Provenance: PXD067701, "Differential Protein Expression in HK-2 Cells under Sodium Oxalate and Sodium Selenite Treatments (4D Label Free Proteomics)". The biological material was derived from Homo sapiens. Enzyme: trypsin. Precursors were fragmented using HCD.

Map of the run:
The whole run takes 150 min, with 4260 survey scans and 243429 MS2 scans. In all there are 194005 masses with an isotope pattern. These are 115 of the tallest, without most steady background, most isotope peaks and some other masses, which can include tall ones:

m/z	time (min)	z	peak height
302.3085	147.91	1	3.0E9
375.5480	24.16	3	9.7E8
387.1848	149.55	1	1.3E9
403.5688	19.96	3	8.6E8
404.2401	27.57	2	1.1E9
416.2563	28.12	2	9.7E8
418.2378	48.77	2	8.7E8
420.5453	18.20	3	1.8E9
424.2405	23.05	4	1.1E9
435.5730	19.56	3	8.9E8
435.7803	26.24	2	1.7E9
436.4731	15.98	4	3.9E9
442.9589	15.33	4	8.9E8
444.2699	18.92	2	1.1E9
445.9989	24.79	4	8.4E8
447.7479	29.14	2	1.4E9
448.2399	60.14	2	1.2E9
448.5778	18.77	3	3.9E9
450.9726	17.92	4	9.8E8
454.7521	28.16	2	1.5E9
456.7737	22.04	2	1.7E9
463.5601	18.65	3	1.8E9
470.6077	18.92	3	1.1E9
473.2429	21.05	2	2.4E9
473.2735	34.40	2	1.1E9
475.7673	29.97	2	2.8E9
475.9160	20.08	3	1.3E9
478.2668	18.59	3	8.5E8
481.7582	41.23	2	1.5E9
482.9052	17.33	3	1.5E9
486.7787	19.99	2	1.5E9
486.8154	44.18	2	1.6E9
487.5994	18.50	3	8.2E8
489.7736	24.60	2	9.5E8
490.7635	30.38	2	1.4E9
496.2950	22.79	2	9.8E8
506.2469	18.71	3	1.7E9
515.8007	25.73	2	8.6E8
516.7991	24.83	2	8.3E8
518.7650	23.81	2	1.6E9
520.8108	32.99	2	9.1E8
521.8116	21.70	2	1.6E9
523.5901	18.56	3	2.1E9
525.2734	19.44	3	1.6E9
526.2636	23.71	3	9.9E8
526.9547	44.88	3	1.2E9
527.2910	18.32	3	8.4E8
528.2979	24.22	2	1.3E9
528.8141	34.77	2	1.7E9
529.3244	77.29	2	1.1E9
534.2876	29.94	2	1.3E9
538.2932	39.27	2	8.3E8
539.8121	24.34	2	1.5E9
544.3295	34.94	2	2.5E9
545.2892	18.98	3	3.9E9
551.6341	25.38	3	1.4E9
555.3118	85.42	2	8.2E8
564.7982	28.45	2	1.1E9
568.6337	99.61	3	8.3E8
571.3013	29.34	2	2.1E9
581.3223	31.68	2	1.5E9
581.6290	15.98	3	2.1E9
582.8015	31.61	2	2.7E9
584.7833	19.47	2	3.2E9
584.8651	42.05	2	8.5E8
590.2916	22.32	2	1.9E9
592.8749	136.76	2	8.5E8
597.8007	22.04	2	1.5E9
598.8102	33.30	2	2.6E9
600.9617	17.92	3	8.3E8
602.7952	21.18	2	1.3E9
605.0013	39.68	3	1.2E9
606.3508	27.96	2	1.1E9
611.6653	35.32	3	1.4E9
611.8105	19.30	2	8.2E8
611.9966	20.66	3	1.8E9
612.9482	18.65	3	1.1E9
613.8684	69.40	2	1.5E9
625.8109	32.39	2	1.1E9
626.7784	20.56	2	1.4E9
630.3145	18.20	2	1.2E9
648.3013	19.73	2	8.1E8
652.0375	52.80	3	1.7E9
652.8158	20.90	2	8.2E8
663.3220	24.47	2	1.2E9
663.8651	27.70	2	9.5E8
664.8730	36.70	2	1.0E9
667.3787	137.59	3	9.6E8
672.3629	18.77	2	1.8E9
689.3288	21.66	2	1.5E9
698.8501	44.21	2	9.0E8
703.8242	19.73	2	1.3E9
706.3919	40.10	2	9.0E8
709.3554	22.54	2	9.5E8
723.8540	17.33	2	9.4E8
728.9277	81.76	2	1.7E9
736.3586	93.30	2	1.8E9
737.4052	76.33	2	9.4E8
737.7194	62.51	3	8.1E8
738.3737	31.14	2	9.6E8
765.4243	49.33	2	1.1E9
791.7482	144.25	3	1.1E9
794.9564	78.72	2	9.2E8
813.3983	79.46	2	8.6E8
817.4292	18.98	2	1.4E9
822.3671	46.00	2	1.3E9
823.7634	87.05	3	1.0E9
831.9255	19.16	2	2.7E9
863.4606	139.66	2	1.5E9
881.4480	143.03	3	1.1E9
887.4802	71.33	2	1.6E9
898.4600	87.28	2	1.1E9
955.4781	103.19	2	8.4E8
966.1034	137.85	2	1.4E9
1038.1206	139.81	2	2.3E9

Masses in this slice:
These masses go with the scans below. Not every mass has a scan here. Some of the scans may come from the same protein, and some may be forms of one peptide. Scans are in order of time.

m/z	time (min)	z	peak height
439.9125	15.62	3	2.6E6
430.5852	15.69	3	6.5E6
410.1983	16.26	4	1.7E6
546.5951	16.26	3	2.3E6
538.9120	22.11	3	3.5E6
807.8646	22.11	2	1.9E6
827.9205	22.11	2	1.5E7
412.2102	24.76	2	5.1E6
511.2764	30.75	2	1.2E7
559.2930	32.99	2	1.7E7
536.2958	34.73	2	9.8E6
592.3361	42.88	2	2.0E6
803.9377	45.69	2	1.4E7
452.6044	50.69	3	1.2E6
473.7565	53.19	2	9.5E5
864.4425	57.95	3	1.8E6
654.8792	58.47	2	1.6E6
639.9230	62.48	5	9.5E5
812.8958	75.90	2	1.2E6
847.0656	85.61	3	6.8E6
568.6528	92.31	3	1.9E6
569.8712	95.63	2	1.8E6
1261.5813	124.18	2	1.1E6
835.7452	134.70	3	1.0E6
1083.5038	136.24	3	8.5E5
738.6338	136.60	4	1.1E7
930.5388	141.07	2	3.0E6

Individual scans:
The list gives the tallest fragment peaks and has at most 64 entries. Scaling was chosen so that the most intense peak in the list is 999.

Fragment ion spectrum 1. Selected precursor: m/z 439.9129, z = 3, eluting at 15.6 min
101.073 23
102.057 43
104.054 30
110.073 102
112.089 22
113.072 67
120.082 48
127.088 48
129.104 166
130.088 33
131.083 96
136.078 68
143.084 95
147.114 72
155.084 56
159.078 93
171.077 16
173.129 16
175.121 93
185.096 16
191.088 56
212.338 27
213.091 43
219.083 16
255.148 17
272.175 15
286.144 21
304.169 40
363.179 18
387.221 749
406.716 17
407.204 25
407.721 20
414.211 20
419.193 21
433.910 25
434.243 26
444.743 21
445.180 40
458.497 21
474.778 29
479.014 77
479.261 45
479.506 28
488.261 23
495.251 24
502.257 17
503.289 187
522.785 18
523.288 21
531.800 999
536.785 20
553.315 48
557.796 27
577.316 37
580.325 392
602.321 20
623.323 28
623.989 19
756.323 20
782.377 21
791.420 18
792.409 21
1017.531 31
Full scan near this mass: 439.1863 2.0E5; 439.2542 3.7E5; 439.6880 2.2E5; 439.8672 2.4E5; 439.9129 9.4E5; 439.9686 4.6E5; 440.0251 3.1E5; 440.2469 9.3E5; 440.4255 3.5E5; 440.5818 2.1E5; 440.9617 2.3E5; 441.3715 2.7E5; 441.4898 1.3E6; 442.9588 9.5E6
Top candidate: GTPGGGGPR[Dimethyl]PPSPR
P(correct): 85%
Interpreted peaks:
175.121: y1
272.175: y2
553.315: y5
474.778: y9++
503.289: y10++
531.800: y11++
580.325: y12++
387.221: y12+++
159.078: b2
255.148: y2-NH3
523.288: y11-NH3++
131.083: a2
433.910: prec-H2O+++
127.088: internal PG-CO
155.084: internal PG
112.089: imm R-NH3
434.243: prec-H2O+++ 13C

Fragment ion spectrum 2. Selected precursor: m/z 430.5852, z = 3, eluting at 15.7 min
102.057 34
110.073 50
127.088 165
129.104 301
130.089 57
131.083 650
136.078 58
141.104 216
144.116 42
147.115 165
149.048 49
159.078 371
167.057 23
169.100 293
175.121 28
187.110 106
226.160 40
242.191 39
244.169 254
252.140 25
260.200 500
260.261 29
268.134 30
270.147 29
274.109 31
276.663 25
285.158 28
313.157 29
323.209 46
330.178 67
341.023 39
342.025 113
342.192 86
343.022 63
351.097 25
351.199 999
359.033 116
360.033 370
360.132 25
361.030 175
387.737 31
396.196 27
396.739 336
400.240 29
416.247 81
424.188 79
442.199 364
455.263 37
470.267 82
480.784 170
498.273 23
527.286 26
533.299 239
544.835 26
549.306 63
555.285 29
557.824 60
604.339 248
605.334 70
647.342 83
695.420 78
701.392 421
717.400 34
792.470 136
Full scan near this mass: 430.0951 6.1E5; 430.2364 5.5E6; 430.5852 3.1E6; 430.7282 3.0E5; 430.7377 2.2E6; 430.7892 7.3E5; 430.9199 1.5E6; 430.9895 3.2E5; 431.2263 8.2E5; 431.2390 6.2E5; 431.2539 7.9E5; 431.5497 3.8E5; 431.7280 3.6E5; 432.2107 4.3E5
Top candidate: TTNKKPSIWSK
P(correct): 55%
Interpreted peaks:
147.115: y1
533.299: y4
717.400: y6
129.104: y1-H2O
130.089: y1-NH3

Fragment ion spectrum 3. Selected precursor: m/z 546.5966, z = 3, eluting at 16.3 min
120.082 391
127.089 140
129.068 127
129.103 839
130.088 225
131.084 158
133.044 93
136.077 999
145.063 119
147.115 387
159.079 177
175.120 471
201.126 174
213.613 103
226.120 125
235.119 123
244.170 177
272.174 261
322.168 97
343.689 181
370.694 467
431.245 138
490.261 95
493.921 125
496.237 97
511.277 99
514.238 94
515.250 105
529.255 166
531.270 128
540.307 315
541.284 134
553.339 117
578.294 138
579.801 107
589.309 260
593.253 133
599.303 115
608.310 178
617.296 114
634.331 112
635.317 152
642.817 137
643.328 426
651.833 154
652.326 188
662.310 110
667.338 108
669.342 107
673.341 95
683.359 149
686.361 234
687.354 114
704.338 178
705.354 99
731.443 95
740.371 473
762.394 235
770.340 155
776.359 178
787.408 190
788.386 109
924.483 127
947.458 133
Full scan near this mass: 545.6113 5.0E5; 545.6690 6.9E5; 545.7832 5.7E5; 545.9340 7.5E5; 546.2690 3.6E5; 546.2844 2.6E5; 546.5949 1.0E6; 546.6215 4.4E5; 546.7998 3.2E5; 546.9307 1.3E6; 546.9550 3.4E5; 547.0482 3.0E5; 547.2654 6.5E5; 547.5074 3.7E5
Top candidate: DGYGSPHHTPPYGPR
P(correct): 98%
Interpreted peaks:
175.120: y1
272.174: y2
589.309: y5
686.361: y6
343.689: y6++
787.408: y7
924.483: y8
531.270: y9++
579.801: y10++
651.833: y12++
669.342: y6-NH3
642.817: y12-H2O++
145.063: a2
667.338: internal PHHTPP
136.077: imm Y

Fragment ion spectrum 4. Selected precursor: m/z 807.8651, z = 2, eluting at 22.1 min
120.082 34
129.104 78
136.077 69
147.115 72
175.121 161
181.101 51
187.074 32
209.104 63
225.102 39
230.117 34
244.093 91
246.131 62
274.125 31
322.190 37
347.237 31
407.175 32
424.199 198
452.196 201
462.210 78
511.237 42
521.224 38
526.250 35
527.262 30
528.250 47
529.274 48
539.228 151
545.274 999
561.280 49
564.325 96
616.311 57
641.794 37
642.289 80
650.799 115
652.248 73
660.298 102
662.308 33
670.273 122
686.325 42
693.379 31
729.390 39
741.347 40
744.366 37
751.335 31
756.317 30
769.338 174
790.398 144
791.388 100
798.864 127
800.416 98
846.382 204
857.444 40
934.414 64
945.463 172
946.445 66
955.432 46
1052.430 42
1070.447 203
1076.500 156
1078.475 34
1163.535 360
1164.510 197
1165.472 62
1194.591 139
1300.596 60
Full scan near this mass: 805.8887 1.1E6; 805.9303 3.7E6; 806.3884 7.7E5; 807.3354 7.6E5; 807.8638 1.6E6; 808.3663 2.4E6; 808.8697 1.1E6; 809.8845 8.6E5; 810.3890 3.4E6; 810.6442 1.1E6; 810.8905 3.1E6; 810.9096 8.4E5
Top candidate: GGEAHSMVWDPSGER
P(correct): 99%
Interpreted peaks:
175.121: y1
545.274: y5
660.298: y6
846.382: y7
945.463: y8
1076.500: y9
1163.535: y10
1300.596: y11
650.799: y11++
686.325: y12++
244.093: b3
452.196: b5
539.228: b6
670.273: b7
769.338: b8
955.432: b9
1070.447: b10
527.262: y5-H2O
528.250: y5-NH3
642.289: y6-H2O
641.794: y11-H2O++
521.224: b6-H2O
652.248: b7-H2O
751.335: b8-H2O
1052.430: b10-H2O
424.199: a5
741.347: a8
798.864: prec-H2O++
187.074: internal GE
209.104: internal AH
225.102: internal HS

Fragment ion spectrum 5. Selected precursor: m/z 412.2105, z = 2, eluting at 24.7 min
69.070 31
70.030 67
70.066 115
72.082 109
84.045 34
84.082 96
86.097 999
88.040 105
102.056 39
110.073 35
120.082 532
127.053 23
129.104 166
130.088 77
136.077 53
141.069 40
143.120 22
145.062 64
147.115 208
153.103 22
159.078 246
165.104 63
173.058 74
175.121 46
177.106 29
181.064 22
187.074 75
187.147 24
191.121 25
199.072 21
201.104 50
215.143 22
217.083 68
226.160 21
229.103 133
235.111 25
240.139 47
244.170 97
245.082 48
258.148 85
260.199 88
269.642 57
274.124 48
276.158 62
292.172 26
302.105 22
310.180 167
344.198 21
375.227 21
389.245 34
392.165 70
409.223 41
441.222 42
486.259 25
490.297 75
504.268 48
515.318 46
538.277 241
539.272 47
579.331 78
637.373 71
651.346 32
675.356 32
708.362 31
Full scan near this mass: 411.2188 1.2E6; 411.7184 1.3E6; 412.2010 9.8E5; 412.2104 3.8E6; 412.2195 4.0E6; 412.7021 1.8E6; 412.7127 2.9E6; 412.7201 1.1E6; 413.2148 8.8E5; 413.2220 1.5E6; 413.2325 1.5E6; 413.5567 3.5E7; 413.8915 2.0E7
Top candidate: DGIPMYK
P(correct): 99%
Interpreted peaks:
147.115: y1
310.180: y2
441.222: y3
538.277: y4
269.642: y4++
173.058: b2
129.104: y1-H2O
130.088: y1-NH3
292.172: y2-H2O
88.040: a1
145.062: a2
258.148: a3
229.103: internal PM
70.066: imm P
84.082: imm K-NH3
86.097: imm L/I
136.077: imm Y

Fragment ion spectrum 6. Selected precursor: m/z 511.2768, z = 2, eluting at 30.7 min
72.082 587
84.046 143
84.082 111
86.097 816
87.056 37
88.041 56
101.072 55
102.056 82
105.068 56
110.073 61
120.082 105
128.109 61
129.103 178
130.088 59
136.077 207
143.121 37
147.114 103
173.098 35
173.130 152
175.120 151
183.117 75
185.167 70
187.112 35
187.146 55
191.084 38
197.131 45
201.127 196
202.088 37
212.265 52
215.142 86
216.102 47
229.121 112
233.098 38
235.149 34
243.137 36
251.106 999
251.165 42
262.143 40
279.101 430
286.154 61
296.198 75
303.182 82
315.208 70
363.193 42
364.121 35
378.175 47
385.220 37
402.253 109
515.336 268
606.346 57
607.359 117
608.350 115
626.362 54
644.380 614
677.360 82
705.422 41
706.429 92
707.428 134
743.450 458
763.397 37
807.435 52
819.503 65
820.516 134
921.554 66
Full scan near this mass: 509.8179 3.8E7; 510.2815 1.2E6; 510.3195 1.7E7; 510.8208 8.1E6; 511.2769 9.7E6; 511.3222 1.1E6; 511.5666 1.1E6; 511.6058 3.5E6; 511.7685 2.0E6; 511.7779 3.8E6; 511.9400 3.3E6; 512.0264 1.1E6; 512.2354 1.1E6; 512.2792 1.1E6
Top candidate: DYVELVQR
P(correct): 99%
Interpreted peaks:
175.120: y1
303.182: y2
402.253: y3
515.336: y4
644.380: y5
743.450: y6
279.101: b2
378.175: b3
286.154: y2-NH3
385.220: y3-NH3
88.041: a1
251.106: a2
201.127: internal VE-CO
215.142: internal EL-CO
229.121: internal VE
243.137: internal EL
72.082: imm V
84.046: imm E-H2O
86.097: imm L/I
101.072: imm Q
102.056: imm E
136.077: imm Y

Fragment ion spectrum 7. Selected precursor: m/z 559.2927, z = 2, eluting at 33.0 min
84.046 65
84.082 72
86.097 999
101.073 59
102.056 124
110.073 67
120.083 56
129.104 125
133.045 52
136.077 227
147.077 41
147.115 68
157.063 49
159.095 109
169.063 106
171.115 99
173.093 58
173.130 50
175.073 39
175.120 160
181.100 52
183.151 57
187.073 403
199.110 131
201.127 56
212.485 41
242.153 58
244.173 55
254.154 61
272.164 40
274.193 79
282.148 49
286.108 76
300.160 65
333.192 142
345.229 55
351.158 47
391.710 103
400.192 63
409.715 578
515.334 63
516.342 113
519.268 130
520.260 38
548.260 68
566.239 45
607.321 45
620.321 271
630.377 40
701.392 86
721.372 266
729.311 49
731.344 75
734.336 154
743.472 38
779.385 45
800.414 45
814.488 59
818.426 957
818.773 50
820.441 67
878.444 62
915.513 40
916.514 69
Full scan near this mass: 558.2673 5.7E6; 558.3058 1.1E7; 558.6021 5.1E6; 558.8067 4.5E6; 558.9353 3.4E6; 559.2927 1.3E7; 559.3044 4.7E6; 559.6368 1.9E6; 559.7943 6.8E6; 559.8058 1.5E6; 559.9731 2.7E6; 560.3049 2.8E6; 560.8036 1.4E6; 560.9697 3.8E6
Top candidate: EGLPTTWGTR
P(correct): 99%
Interpreted peaks:
175.120: y1
333.192: y3
519.268: y4
620.321: y5
721.372: y6
818.426: y7
409.715: y7++
187.073: b2
300.160: b3
800.414: y7-H2O
169.063: b2-H2O
282.148: b3-H2O
102.056: a1
272.164: a3
171.115: internal GL
181.100: internal PT-H2O
199.110: internal PT
84.046: imm E-H2O
86.097: imm L/I
159.095: imm W

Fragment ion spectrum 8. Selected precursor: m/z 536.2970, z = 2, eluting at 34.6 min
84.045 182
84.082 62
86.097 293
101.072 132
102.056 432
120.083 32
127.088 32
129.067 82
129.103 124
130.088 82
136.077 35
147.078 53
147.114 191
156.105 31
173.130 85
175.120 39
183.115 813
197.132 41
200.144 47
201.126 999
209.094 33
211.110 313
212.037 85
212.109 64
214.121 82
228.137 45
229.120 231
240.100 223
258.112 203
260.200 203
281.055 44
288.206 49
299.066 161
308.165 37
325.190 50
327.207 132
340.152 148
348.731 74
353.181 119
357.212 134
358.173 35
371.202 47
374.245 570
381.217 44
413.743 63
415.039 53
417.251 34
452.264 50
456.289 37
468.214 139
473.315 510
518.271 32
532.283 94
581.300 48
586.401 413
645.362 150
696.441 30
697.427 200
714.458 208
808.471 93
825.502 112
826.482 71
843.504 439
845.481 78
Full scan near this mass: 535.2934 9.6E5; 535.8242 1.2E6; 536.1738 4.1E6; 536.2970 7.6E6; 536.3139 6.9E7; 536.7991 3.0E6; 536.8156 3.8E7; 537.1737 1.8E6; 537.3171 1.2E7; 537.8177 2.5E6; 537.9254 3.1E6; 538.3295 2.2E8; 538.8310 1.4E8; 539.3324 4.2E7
Top candidate: EPTVIDEIR
P(correct): 75%
Alternative assignments: IDELPEGAVK isolated at M+1 5%
More than one peptide fits the precursor and some of the fragments.
Interpreted peaks under the best match:
175.120: y1
288.206: y2
417.251: y3
532.283: y4
645.362: y5
845.481: y7
209.094: b2-H2O
102.056: a1
84.045: imm E-H2O
86.097: imm L/I

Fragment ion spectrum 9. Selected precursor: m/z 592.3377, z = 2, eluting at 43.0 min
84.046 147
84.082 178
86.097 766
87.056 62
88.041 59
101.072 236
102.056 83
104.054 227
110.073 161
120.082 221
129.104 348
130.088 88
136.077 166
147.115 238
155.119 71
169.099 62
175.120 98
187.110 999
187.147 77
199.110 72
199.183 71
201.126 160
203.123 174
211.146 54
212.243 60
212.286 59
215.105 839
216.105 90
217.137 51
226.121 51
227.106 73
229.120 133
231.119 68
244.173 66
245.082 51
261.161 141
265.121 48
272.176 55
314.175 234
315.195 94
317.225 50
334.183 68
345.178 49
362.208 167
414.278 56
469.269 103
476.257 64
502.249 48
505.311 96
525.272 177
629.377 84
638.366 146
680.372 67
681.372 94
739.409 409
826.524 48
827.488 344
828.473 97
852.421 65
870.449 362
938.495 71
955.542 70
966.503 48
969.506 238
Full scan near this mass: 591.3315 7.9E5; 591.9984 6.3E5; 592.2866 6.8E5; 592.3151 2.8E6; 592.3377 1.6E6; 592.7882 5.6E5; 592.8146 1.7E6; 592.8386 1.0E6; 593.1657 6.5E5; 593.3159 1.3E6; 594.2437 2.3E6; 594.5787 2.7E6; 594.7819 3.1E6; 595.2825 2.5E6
Top candidate: VEQPTPFLPR
P(correct): 50%
Interpreted peaks:
175.120: y1
272.176: y2
629.377: y5
315.195: y5++
827.488: y7
955.542: y8
229.120: b2
469.269: y8-H2O++
201.126: a2
84.046: imm E-H2O
86.097: imm L/I
101.072: imm Q
102.056: imm E
120.082: imm F

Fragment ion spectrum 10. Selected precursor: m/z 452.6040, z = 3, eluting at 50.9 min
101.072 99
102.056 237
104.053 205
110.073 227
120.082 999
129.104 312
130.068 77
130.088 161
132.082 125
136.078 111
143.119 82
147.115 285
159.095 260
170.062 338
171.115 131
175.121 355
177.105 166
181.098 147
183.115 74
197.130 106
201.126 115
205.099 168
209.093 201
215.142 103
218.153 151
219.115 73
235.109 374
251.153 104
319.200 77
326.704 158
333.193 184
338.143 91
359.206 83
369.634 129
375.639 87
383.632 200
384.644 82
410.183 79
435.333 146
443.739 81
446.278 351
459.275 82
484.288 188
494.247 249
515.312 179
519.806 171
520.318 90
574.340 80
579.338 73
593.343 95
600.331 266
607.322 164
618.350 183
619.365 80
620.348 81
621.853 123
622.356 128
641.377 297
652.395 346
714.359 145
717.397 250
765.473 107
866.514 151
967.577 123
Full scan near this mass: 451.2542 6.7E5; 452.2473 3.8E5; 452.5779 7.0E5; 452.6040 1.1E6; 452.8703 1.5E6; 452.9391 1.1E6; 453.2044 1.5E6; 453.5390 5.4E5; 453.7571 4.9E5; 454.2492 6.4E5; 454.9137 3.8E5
Top candidate: IGFATTIHQIVR
P(correct): 99%
Interpreted peaks:
175.121: y1
652.395: y5
326.704: y5++
765.473: y6
866.514: y7
967.577: y8
484.288: y8++
519.806: y9++
593.343: y10++
621.853: y11++
171.115: b2
143.119: a2
101.072: imm Q
110.073: imm H
120.082: imm F
622.356: y11++ 13C

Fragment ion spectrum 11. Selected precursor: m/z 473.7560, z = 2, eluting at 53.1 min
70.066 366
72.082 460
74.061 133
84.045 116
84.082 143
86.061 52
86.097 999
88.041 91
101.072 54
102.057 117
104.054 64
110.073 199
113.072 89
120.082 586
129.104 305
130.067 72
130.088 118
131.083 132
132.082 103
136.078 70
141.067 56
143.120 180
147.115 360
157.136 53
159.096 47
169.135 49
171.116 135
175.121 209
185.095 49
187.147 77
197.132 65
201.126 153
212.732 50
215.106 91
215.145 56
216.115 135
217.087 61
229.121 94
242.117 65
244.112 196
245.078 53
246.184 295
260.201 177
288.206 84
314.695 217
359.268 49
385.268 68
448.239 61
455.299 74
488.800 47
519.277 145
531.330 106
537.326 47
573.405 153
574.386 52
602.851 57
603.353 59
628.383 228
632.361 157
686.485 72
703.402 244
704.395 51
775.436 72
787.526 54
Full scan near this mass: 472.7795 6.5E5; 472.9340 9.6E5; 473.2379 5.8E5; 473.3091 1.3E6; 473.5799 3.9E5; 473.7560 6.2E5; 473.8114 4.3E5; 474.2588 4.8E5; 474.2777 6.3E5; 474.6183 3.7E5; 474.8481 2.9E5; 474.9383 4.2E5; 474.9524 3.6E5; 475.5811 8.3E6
Top candidate: GWALALC[Carbamidomethyl]R
P(correct): 85%
Interpreted peaks:
175.121: y1
448.239: y3
519.277: y4
632.361: y5
703.402: y6
244.112: b2
216.115: a2
86.097: imm L/I
159.096: imm W

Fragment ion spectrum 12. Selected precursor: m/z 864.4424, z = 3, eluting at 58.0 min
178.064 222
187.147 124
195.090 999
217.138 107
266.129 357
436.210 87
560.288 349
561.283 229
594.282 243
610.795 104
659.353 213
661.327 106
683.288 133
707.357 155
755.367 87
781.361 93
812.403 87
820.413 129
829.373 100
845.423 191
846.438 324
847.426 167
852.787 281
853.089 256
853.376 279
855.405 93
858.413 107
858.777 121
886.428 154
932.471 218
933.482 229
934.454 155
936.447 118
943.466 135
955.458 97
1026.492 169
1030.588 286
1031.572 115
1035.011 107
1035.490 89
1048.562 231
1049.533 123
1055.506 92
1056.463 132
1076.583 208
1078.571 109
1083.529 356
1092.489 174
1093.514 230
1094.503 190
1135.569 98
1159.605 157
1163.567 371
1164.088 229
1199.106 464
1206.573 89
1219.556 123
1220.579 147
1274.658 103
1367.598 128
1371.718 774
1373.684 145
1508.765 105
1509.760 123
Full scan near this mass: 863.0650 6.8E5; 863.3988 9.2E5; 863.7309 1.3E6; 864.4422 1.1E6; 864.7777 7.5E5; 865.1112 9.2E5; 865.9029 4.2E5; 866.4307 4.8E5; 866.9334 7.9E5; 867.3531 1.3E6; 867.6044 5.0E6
Top candidate: GHAGSINEVAFHPDEPIIISASSDK
P(correct): 99%
Interpreted peaks:
436.210: y4
594.282: y6
707.357: y7
1030.588: y10
1159.605: y11
1274.658: y12
1371.718: y13
1508.765: y14
1035.011: y19++
1163.567: y22++
1199.106: y23++
845.423: y24+++
195.090: b2
266.129: b3
936.447: b10
1083.529: b11
1220.579: b12
610.795: b12++
781.361: b15++
886.428: b17++
1026.492: y19-NH3++
934.454: b18-NH3++
858.413: prec-H2O+++
1509.760: y14 13C

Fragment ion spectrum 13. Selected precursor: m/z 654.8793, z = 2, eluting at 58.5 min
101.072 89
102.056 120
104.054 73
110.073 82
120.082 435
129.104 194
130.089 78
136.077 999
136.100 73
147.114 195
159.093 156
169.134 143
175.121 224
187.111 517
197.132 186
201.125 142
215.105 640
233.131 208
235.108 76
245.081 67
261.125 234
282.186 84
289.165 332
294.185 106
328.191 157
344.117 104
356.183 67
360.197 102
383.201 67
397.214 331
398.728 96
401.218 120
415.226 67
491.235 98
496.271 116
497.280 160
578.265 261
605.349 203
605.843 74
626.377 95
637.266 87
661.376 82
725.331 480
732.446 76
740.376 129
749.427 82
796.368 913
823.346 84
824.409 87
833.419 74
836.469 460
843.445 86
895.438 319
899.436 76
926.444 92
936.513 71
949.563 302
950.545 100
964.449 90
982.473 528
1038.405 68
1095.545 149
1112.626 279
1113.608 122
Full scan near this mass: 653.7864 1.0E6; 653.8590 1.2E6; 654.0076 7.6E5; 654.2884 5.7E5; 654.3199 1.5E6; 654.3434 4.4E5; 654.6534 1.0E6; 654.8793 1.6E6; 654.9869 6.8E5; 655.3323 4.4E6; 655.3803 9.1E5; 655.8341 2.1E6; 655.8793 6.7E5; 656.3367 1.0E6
Top candidate: VPYISQAYVIR
P(correct): 99%
Interpreted peaks:
175.121: y1
749.427: y6
836.469: y7
949.563: y8
1112.626: y9
605.349: y10++
197.132: b2
360.197: b3
169.134: a2
101.072: imm Q
136.077: imm Y

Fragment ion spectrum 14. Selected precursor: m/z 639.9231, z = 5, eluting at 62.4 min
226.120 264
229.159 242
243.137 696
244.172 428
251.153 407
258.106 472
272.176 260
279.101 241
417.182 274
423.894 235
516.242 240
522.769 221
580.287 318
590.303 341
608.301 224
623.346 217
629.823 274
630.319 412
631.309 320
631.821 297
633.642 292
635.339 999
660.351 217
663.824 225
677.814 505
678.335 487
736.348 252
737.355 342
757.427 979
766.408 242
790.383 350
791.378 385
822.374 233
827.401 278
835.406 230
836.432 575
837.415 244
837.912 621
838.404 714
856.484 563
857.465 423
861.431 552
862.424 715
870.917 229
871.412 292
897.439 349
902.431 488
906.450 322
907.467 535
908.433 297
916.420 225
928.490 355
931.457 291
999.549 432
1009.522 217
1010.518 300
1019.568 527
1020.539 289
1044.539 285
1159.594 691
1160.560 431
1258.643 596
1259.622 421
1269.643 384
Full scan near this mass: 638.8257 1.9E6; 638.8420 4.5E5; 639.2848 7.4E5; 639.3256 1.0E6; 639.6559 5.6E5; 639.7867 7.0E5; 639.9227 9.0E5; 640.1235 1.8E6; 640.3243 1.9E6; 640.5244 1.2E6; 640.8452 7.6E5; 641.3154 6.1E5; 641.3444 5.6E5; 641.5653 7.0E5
Top candidate: LHNNEVFHEPHIADSWPQLQDHFSAVK
P(correct): 65%
Interpreted peaks:
931.457: y8
1044.539: y9
522.769: y9++
1269.643: y11
635.339: y11++
423.894: y11+++
906.450: y23+++
251.153: b2
677.814: b11++
827.401: b14++
870.917: b15++
229.159: y2-NH3
871.412: b15++ 13C

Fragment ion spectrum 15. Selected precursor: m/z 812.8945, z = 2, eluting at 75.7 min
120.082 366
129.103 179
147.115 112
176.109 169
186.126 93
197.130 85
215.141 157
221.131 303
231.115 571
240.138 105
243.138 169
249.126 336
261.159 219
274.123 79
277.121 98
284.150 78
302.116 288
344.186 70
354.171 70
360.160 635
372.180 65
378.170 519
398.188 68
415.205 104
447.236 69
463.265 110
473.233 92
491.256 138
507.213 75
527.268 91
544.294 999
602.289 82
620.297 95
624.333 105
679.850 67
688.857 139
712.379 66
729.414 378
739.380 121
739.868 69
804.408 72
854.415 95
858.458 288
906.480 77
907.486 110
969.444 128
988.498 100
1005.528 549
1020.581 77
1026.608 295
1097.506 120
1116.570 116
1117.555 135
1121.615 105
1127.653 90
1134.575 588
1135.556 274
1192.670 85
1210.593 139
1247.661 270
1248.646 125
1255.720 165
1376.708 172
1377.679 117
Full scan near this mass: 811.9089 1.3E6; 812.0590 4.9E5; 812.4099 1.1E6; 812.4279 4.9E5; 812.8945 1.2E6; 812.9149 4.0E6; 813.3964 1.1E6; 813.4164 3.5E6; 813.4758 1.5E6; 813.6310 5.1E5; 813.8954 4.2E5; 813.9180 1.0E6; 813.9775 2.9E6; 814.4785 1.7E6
Top candidate: DWILQDGSADTFTR
P(correct): 75%
Interpreted peaks:
854.415: y8
969.444: y9
1097.506: y10
1210.593: y11
302.116: b2
415.205: b3
274.123: a2
120.082: imm F

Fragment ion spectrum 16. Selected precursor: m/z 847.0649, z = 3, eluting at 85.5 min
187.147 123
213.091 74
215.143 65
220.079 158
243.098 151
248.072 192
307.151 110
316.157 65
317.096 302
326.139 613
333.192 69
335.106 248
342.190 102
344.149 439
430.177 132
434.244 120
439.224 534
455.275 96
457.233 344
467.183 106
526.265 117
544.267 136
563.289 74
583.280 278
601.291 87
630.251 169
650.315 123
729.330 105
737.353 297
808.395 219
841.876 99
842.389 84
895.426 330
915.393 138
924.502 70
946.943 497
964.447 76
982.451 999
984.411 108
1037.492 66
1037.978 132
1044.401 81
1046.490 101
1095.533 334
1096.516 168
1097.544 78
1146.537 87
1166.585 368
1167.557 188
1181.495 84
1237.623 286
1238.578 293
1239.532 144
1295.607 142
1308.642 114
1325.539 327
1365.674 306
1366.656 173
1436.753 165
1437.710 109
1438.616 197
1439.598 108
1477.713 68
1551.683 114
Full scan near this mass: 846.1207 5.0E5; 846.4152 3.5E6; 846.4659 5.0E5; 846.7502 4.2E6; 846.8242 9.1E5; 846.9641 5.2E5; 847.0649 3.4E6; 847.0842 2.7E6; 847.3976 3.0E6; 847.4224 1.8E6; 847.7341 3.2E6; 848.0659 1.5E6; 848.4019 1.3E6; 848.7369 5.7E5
Top candidate: C[Carbamidomethyl]SSLQAPIMLLSGHEGEVYC[Carbamidomethyl]C[Carbamidomethyl]K
P(correct): 99%
Interpreted peaks:
467.183: y3
1044.401: y8
1181.495: y9
1325.539: y11
1438.616: y12
1551.683: y13
841.876: y14++
946.943: y16++
982.451: y17++
1046.490: y18++
1146.537: y20++
248.072: b2
335.106: b3
1037.492: y18-H2O++
1037.978: y18-NH3++
317.096: b3-H2O
430.177: b4-H2O
630.251: b6-NH3
1477.713: b14-H2O
220.079: a2

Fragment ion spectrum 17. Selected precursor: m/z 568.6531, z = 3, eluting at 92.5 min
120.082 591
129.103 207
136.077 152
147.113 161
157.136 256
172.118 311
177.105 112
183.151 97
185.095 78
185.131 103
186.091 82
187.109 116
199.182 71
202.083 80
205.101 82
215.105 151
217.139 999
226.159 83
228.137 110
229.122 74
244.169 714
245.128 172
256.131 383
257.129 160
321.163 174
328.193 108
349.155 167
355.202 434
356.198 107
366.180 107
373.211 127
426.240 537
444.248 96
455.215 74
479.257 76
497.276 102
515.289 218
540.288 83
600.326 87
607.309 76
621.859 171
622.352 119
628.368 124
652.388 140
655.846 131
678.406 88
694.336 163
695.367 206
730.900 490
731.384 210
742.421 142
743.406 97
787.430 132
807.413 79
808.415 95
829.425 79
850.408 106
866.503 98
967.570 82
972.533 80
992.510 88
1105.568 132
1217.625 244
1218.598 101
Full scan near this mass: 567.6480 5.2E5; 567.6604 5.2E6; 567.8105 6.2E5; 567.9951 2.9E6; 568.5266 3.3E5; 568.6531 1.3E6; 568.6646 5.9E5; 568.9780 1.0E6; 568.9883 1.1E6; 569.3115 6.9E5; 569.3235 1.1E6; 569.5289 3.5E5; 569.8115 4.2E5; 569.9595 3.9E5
Compared with scan 10, the neutral mass is about 348.15 Da heavier. Shared peaks include scan 10's y5, y8 and y11++.
Top candidate: SGGFIGFATTIHQIVR
P(correct): 50%
Interpreted peaks:
652.388: y5
967.570: y8
621.859: y11++
678.406: y12++
202.083: b3
349.155: b4
743.406: y13-NH3++
120.082: imm F

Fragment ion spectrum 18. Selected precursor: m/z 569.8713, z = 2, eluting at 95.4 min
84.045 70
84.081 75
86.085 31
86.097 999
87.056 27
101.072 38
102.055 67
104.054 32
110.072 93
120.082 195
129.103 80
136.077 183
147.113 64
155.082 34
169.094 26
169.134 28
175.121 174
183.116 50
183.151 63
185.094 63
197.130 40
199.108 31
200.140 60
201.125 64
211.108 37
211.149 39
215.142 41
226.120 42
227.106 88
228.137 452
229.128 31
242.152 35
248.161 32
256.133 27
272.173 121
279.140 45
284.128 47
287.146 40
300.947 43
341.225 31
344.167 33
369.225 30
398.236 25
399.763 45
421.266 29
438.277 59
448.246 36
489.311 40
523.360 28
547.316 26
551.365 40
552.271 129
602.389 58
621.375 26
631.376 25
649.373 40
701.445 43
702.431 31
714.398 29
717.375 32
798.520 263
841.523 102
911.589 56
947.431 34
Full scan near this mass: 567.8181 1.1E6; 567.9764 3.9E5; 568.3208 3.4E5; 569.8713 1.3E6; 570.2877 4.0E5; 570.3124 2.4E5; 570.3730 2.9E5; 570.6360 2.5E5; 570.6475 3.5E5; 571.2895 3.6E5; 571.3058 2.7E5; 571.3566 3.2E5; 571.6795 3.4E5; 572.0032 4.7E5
Top candidate: INLPVLQLTK
P(correct): 99%
Interpreted peaks:
147.113: y1
248.161: y2
489.311: y4
602.389: y5
701.445: y6
798.520: y7
399.763: y7++
911.589: y8
228.137: b2
341.225: b3
438.277: b4
129.103: y1-H2O
211.108: b2-NH3
200.140: a2
169.134: internal PV-CO
183.151: internal LP-CO
197.130: internal PV
211.149: internal LP
215.142: internal LT
242.152: internal LQ
551.365: internal PVLQL
84.045: imm Q-NH3
84.081: imm K-NH3
86.097: imm L/I
87.056: imm N
101.072: imm Q

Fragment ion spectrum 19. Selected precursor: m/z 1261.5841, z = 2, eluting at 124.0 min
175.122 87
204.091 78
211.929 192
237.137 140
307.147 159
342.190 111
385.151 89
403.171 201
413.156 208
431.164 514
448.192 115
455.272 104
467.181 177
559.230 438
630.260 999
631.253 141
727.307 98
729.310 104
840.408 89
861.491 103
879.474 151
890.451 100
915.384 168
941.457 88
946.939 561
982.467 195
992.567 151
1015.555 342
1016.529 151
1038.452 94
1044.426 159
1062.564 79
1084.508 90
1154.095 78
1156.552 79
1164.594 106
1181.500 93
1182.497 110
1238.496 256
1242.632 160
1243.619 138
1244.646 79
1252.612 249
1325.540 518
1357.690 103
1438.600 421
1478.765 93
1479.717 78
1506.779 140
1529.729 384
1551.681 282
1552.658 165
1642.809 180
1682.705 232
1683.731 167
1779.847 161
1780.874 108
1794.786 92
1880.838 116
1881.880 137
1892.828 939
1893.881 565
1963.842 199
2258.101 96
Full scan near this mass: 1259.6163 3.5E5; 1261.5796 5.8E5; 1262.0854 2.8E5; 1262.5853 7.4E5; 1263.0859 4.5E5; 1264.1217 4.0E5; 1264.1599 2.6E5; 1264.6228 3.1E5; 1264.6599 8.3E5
Relative to scan 16, the neutral mass is about 17.02 Da lighter. Shared peaks include scan 16's y3, y9, y11, y12, y13 and y17++.
Top candidate: C[Pyro-carbamidomethyl]SSLQAPIMLLSGHEGEVYC[Carbamidomethyl]C[Carbamidomethyl]K
P(correct): 70%
Interpreted peaks:
307.147: y2
467.181: y3
729.310: y5
915.384: y7
1044.426: y8
1181.500: y9
1238.496: y10
1325.540: y11
1438.600: y12
1551.681: y13
1682.705: y14
982.467: y17++
431.164: b4
559.230: b5
630.260: b6
727.307: b7
840.408: b8
1084.508: b10
946.939: b18++
413.156: b4-H2O
403.171: a4
455.272: internal PIML
1182.497: y9 13C

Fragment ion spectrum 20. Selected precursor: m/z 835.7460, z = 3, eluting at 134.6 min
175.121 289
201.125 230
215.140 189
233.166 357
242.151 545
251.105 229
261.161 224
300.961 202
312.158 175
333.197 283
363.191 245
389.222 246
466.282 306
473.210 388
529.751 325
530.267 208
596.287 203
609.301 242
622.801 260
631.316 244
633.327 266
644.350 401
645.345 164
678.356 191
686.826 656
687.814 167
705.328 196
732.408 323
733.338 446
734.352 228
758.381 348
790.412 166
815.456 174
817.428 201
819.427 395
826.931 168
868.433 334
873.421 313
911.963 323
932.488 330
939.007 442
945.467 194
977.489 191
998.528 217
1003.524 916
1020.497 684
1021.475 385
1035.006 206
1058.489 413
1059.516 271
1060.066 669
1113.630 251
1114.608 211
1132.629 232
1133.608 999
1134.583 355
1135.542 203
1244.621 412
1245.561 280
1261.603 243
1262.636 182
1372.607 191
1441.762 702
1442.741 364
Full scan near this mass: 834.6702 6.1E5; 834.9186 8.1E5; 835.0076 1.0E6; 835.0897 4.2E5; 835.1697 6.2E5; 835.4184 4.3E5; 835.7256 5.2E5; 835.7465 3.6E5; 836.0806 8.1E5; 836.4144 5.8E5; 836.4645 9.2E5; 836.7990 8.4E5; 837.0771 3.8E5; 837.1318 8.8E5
Top candidate: DTEHLHPDLWQIFDNPVDWK
P(correct): 99%
Interpreted peaks:
333.197: y2
644.350: y5
758.381: y6
873.421: y7
1020.497: y8
1261.603: y10
631.316: y10++
733.338: b6
473.210: b8++
1058.489: b9
529.751: b9++
622.801: b10++
1372.607: b11
686.826: b11++
530.267: y4-NH3
1244.621: y10-NH3
734.352: b12-H2O++
312.158: internal PVD
389.222: internal QIF

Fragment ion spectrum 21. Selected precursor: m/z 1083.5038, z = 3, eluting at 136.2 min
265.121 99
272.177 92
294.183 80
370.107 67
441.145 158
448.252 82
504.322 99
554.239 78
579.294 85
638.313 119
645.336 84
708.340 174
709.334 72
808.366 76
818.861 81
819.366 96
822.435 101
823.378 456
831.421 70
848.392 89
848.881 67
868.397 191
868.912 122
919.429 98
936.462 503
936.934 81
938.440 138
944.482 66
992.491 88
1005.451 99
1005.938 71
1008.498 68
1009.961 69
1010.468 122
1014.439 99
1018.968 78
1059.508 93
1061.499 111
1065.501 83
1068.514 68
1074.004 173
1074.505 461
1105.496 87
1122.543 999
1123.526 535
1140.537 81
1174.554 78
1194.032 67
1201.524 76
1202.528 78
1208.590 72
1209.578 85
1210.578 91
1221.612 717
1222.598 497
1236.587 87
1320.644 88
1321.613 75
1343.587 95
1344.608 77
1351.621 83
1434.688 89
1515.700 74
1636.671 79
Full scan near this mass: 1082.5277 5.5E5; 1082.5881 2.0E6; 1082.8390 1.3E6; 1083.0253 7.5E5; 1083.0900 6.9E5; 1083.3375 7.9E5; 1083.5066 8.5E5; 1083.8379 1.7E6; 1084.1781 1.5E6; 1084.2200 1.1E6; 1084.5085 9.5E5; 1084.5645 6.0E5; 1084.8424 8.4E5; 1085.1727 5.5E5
Top candidate: EYPPAHIEWLDDTSC[Carbamidomethyl]NVVWLDEMTATR
P(correct): 90%
Interpreted peaks:
448.252: y4
579.294: y5
708.340: y6
936.462: y8
1122.543: y9
1221.612: y10
1320.644: y11
1434.688: y12
1123.526: b9
1236.587: b10
1351.621: b11
1014.439: b17++
709.334: y12-NH3++
919.429: b8-H2O
1105.496: b9-H2O
818.861: b14-H2O++
1005.451: b17-H2O++
1005.938: b17-NH3++
265.121: a2
645.336: internal PPAHIE
819.366: b14-H2O++ 13C

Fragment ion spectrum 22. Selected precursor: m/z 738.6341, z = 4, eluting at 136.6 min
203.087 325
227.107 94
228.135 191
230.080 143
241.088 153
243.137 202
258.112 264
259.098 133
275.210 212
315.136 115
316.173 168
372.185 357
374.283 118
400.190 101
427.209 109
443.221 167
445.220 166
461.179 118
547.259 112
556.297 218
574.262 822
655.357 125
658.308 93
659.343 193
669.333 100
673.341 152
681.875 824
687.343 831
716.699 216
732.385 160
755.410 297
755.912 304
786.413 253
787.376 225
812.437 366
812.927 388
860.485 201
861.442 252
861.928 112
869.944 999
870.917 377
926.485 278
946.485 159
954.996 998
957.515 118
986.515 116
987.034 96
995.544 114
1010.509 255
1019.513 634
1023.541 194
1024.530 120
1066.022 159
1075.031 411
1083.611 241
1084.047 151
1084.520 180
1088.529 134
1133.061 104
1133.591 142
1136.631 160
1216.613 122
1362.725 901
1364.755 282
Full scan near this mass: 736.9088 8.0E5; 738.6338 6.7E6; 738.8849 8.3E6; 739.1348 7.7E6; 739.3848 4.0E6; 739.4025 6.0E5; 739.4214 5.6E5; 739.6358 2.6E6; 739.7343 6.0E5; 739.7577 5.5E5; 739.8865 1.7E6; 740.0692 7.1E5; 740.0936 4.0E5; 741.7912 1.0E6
Top candidate: QEGWQLAASRFQGTLYLSEVETPNAR
P(correct): 60%
Interpreted peaks:
687.343: y6
786.413: y7
258.112: b2
315.136: b3
1133.061: b20++
669.333: y6-H2O
1010.509: b18-NH3++
1075.031: b19-NH3++

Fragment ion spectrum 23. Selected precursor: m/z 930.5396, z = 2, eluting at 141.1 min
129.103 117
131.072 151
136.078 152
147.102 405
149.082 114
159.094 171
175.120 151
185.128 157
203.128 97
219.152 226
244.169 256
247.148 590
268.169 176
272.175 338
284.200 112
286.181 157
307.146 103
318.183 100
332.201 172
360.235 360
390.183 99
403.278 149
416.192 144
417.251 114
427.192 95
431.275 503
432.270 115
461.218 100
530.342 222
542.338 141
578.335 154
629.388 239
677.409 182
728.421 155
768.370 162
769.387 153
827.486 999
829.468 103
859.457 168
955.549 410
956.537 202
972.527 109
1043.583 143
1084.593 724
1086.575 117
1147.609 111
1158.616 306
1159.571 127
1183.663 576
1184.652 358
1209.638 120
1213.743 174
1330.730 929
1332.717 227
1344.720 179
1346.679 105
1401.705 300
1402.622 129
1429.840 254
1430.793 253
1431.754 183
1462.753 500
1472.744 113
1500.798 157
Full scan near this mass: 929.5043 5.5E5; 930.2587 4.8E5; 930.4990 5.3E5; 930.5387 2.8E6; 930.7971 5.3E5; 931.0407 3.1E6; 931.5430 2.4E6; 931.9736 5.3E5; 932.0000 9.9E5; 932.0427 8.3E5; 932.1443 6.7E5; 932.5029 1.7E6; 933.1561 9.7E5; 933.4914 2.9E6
Top candidate: VFLAVFVEQPTPFLPR
P(correct): 99%
Interpreted peaks:
175.120: y1
272.175: y2
629.388: y5
827.486: y7
955.549: y8
1084.593: y9
1183.663: y10
1330.730: y11
247.148: b2
360.235: b3
431.275: b4
530.342: b5
677.409: b6
219.152: a2
403.278: a4
284.200: internal LAV
318.183: internal AVF
332.201: internal FLA

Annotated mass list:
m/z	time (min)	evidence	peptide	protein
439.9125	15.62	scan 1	GTPGGGGPR[Dimethyl]PPSPR	MPLKIP
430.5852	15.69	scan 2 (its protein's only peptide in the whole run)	TTNKKPSIWSK (uncertain)	CCDC174, if the peptide is right (rests on one peptide)
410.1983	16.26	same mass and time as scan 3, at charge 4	DGYGSPHHTPPYGPR	MPLKIP
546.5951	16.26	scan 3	DGYGSPHHTPPYGPR	MPLKIP
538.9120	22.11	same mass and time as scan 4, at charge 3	GGEAHSMVWDPSGER	AAAS
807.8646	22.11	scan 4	GGEAHSMVWDPSGER	AAAS
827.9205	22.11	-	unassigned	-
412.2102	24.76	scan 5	DGIPMYK	TES
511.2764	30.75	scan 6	DYVELVQR	PLOD3
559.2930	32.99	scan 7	EGLPTTWGTR	PLOD3
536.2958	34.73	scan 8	EPTVIDEIR (uncertain)	TUBA4A, if the peptide is right
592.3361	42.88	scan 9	VEQPTPFLPR (uncertain)	PLOD3, if the peptide is right
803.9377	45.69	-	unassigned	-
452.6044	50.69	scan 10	IGFATTIHQIVR	PLOD3
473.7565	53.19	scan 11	GWALALC[Carbamidomethyl]R	AAAS
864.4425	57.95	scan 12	GHAGSINEVAFHPDEPIIISASSDK	SNRNP40
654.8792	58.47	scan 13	VPYISQAYVIR	PLOD3
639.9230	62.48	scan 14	LHNNEVFHEPHIADSWPQLQDHFSAVK (uncertain)	PLOD3, if the peptide is right
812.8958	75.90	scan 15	DWILQDGSADTFTR (uncertain)	TAP1, if the peptide is right
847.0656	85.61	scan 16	C[Carbamidomethyl]SSLQAPIMLLSGHEGEVYC[Carbamidomethyl]C[Carbamidomethyl]K	SNRNP40
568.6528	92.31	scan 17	SGGFIGFATTIHQIVR (uncertain)	PLOD3, if the peptide is right
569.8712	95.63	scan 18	INLPVLQLTK	AAAS
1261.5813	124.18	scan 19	C[Pyro-carbamidomethyl]SSLQAPIMLLSGHEGEVYC[Carbamidomethyl]C[Carbamidomethyl]K (uncertain)	SNRNP40, if the peptide is right
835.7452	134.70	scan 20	DTEHLHPDLWQIFDNPVDWK	PLOD3
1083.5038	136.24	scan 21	EYPPAHIEWLDDTSC[Carbamidomethyl]NVVWLDEMTATR	NCBP3
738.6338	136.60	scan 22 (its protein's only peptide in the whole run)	QEGWQLAASRFQGTLYLSEVETPNAR (uncertain)	DXO, if the peptide is right (rests on one peptide)
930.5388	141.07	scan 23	VFLAVFVEQPTPFLPR	PLOD3

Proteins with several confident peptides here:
- Scans 1 and 3: 2 peptides of M-phase-specific PLK1-interacting protein (MPLKIP, Q8TAP9). These scans cover residues 29-57 of its 179 residues.
- Scans 4, 11 and 18: 3 peptides of Aladin (AAAS, Q9NRG9). These scans cover residues 43-52, 112-119 and 396-410 of its 546 residues.
- Scans 6, 7, 10, 13, 20 and 23: 6 peptides of Multifunctional procollagen lysine hydroxylase and glycosyltransferase LH3 (PLOD3, O60568). These scans cover residues 170-181, 298-313, 443-450, 458-468, 522-541 and 720-729 of its 738 residues. Scans 9, 14 and 17 may belong here too.
- Scans 12 and 16: 2 peptides of U5 small nuclear ribonucleoprotein 40 kDa protein (SNRNP40, Q96DI7). These scans cover residues 52-73 and 325-349 of its 357 residues. Scan 19 may belong here too.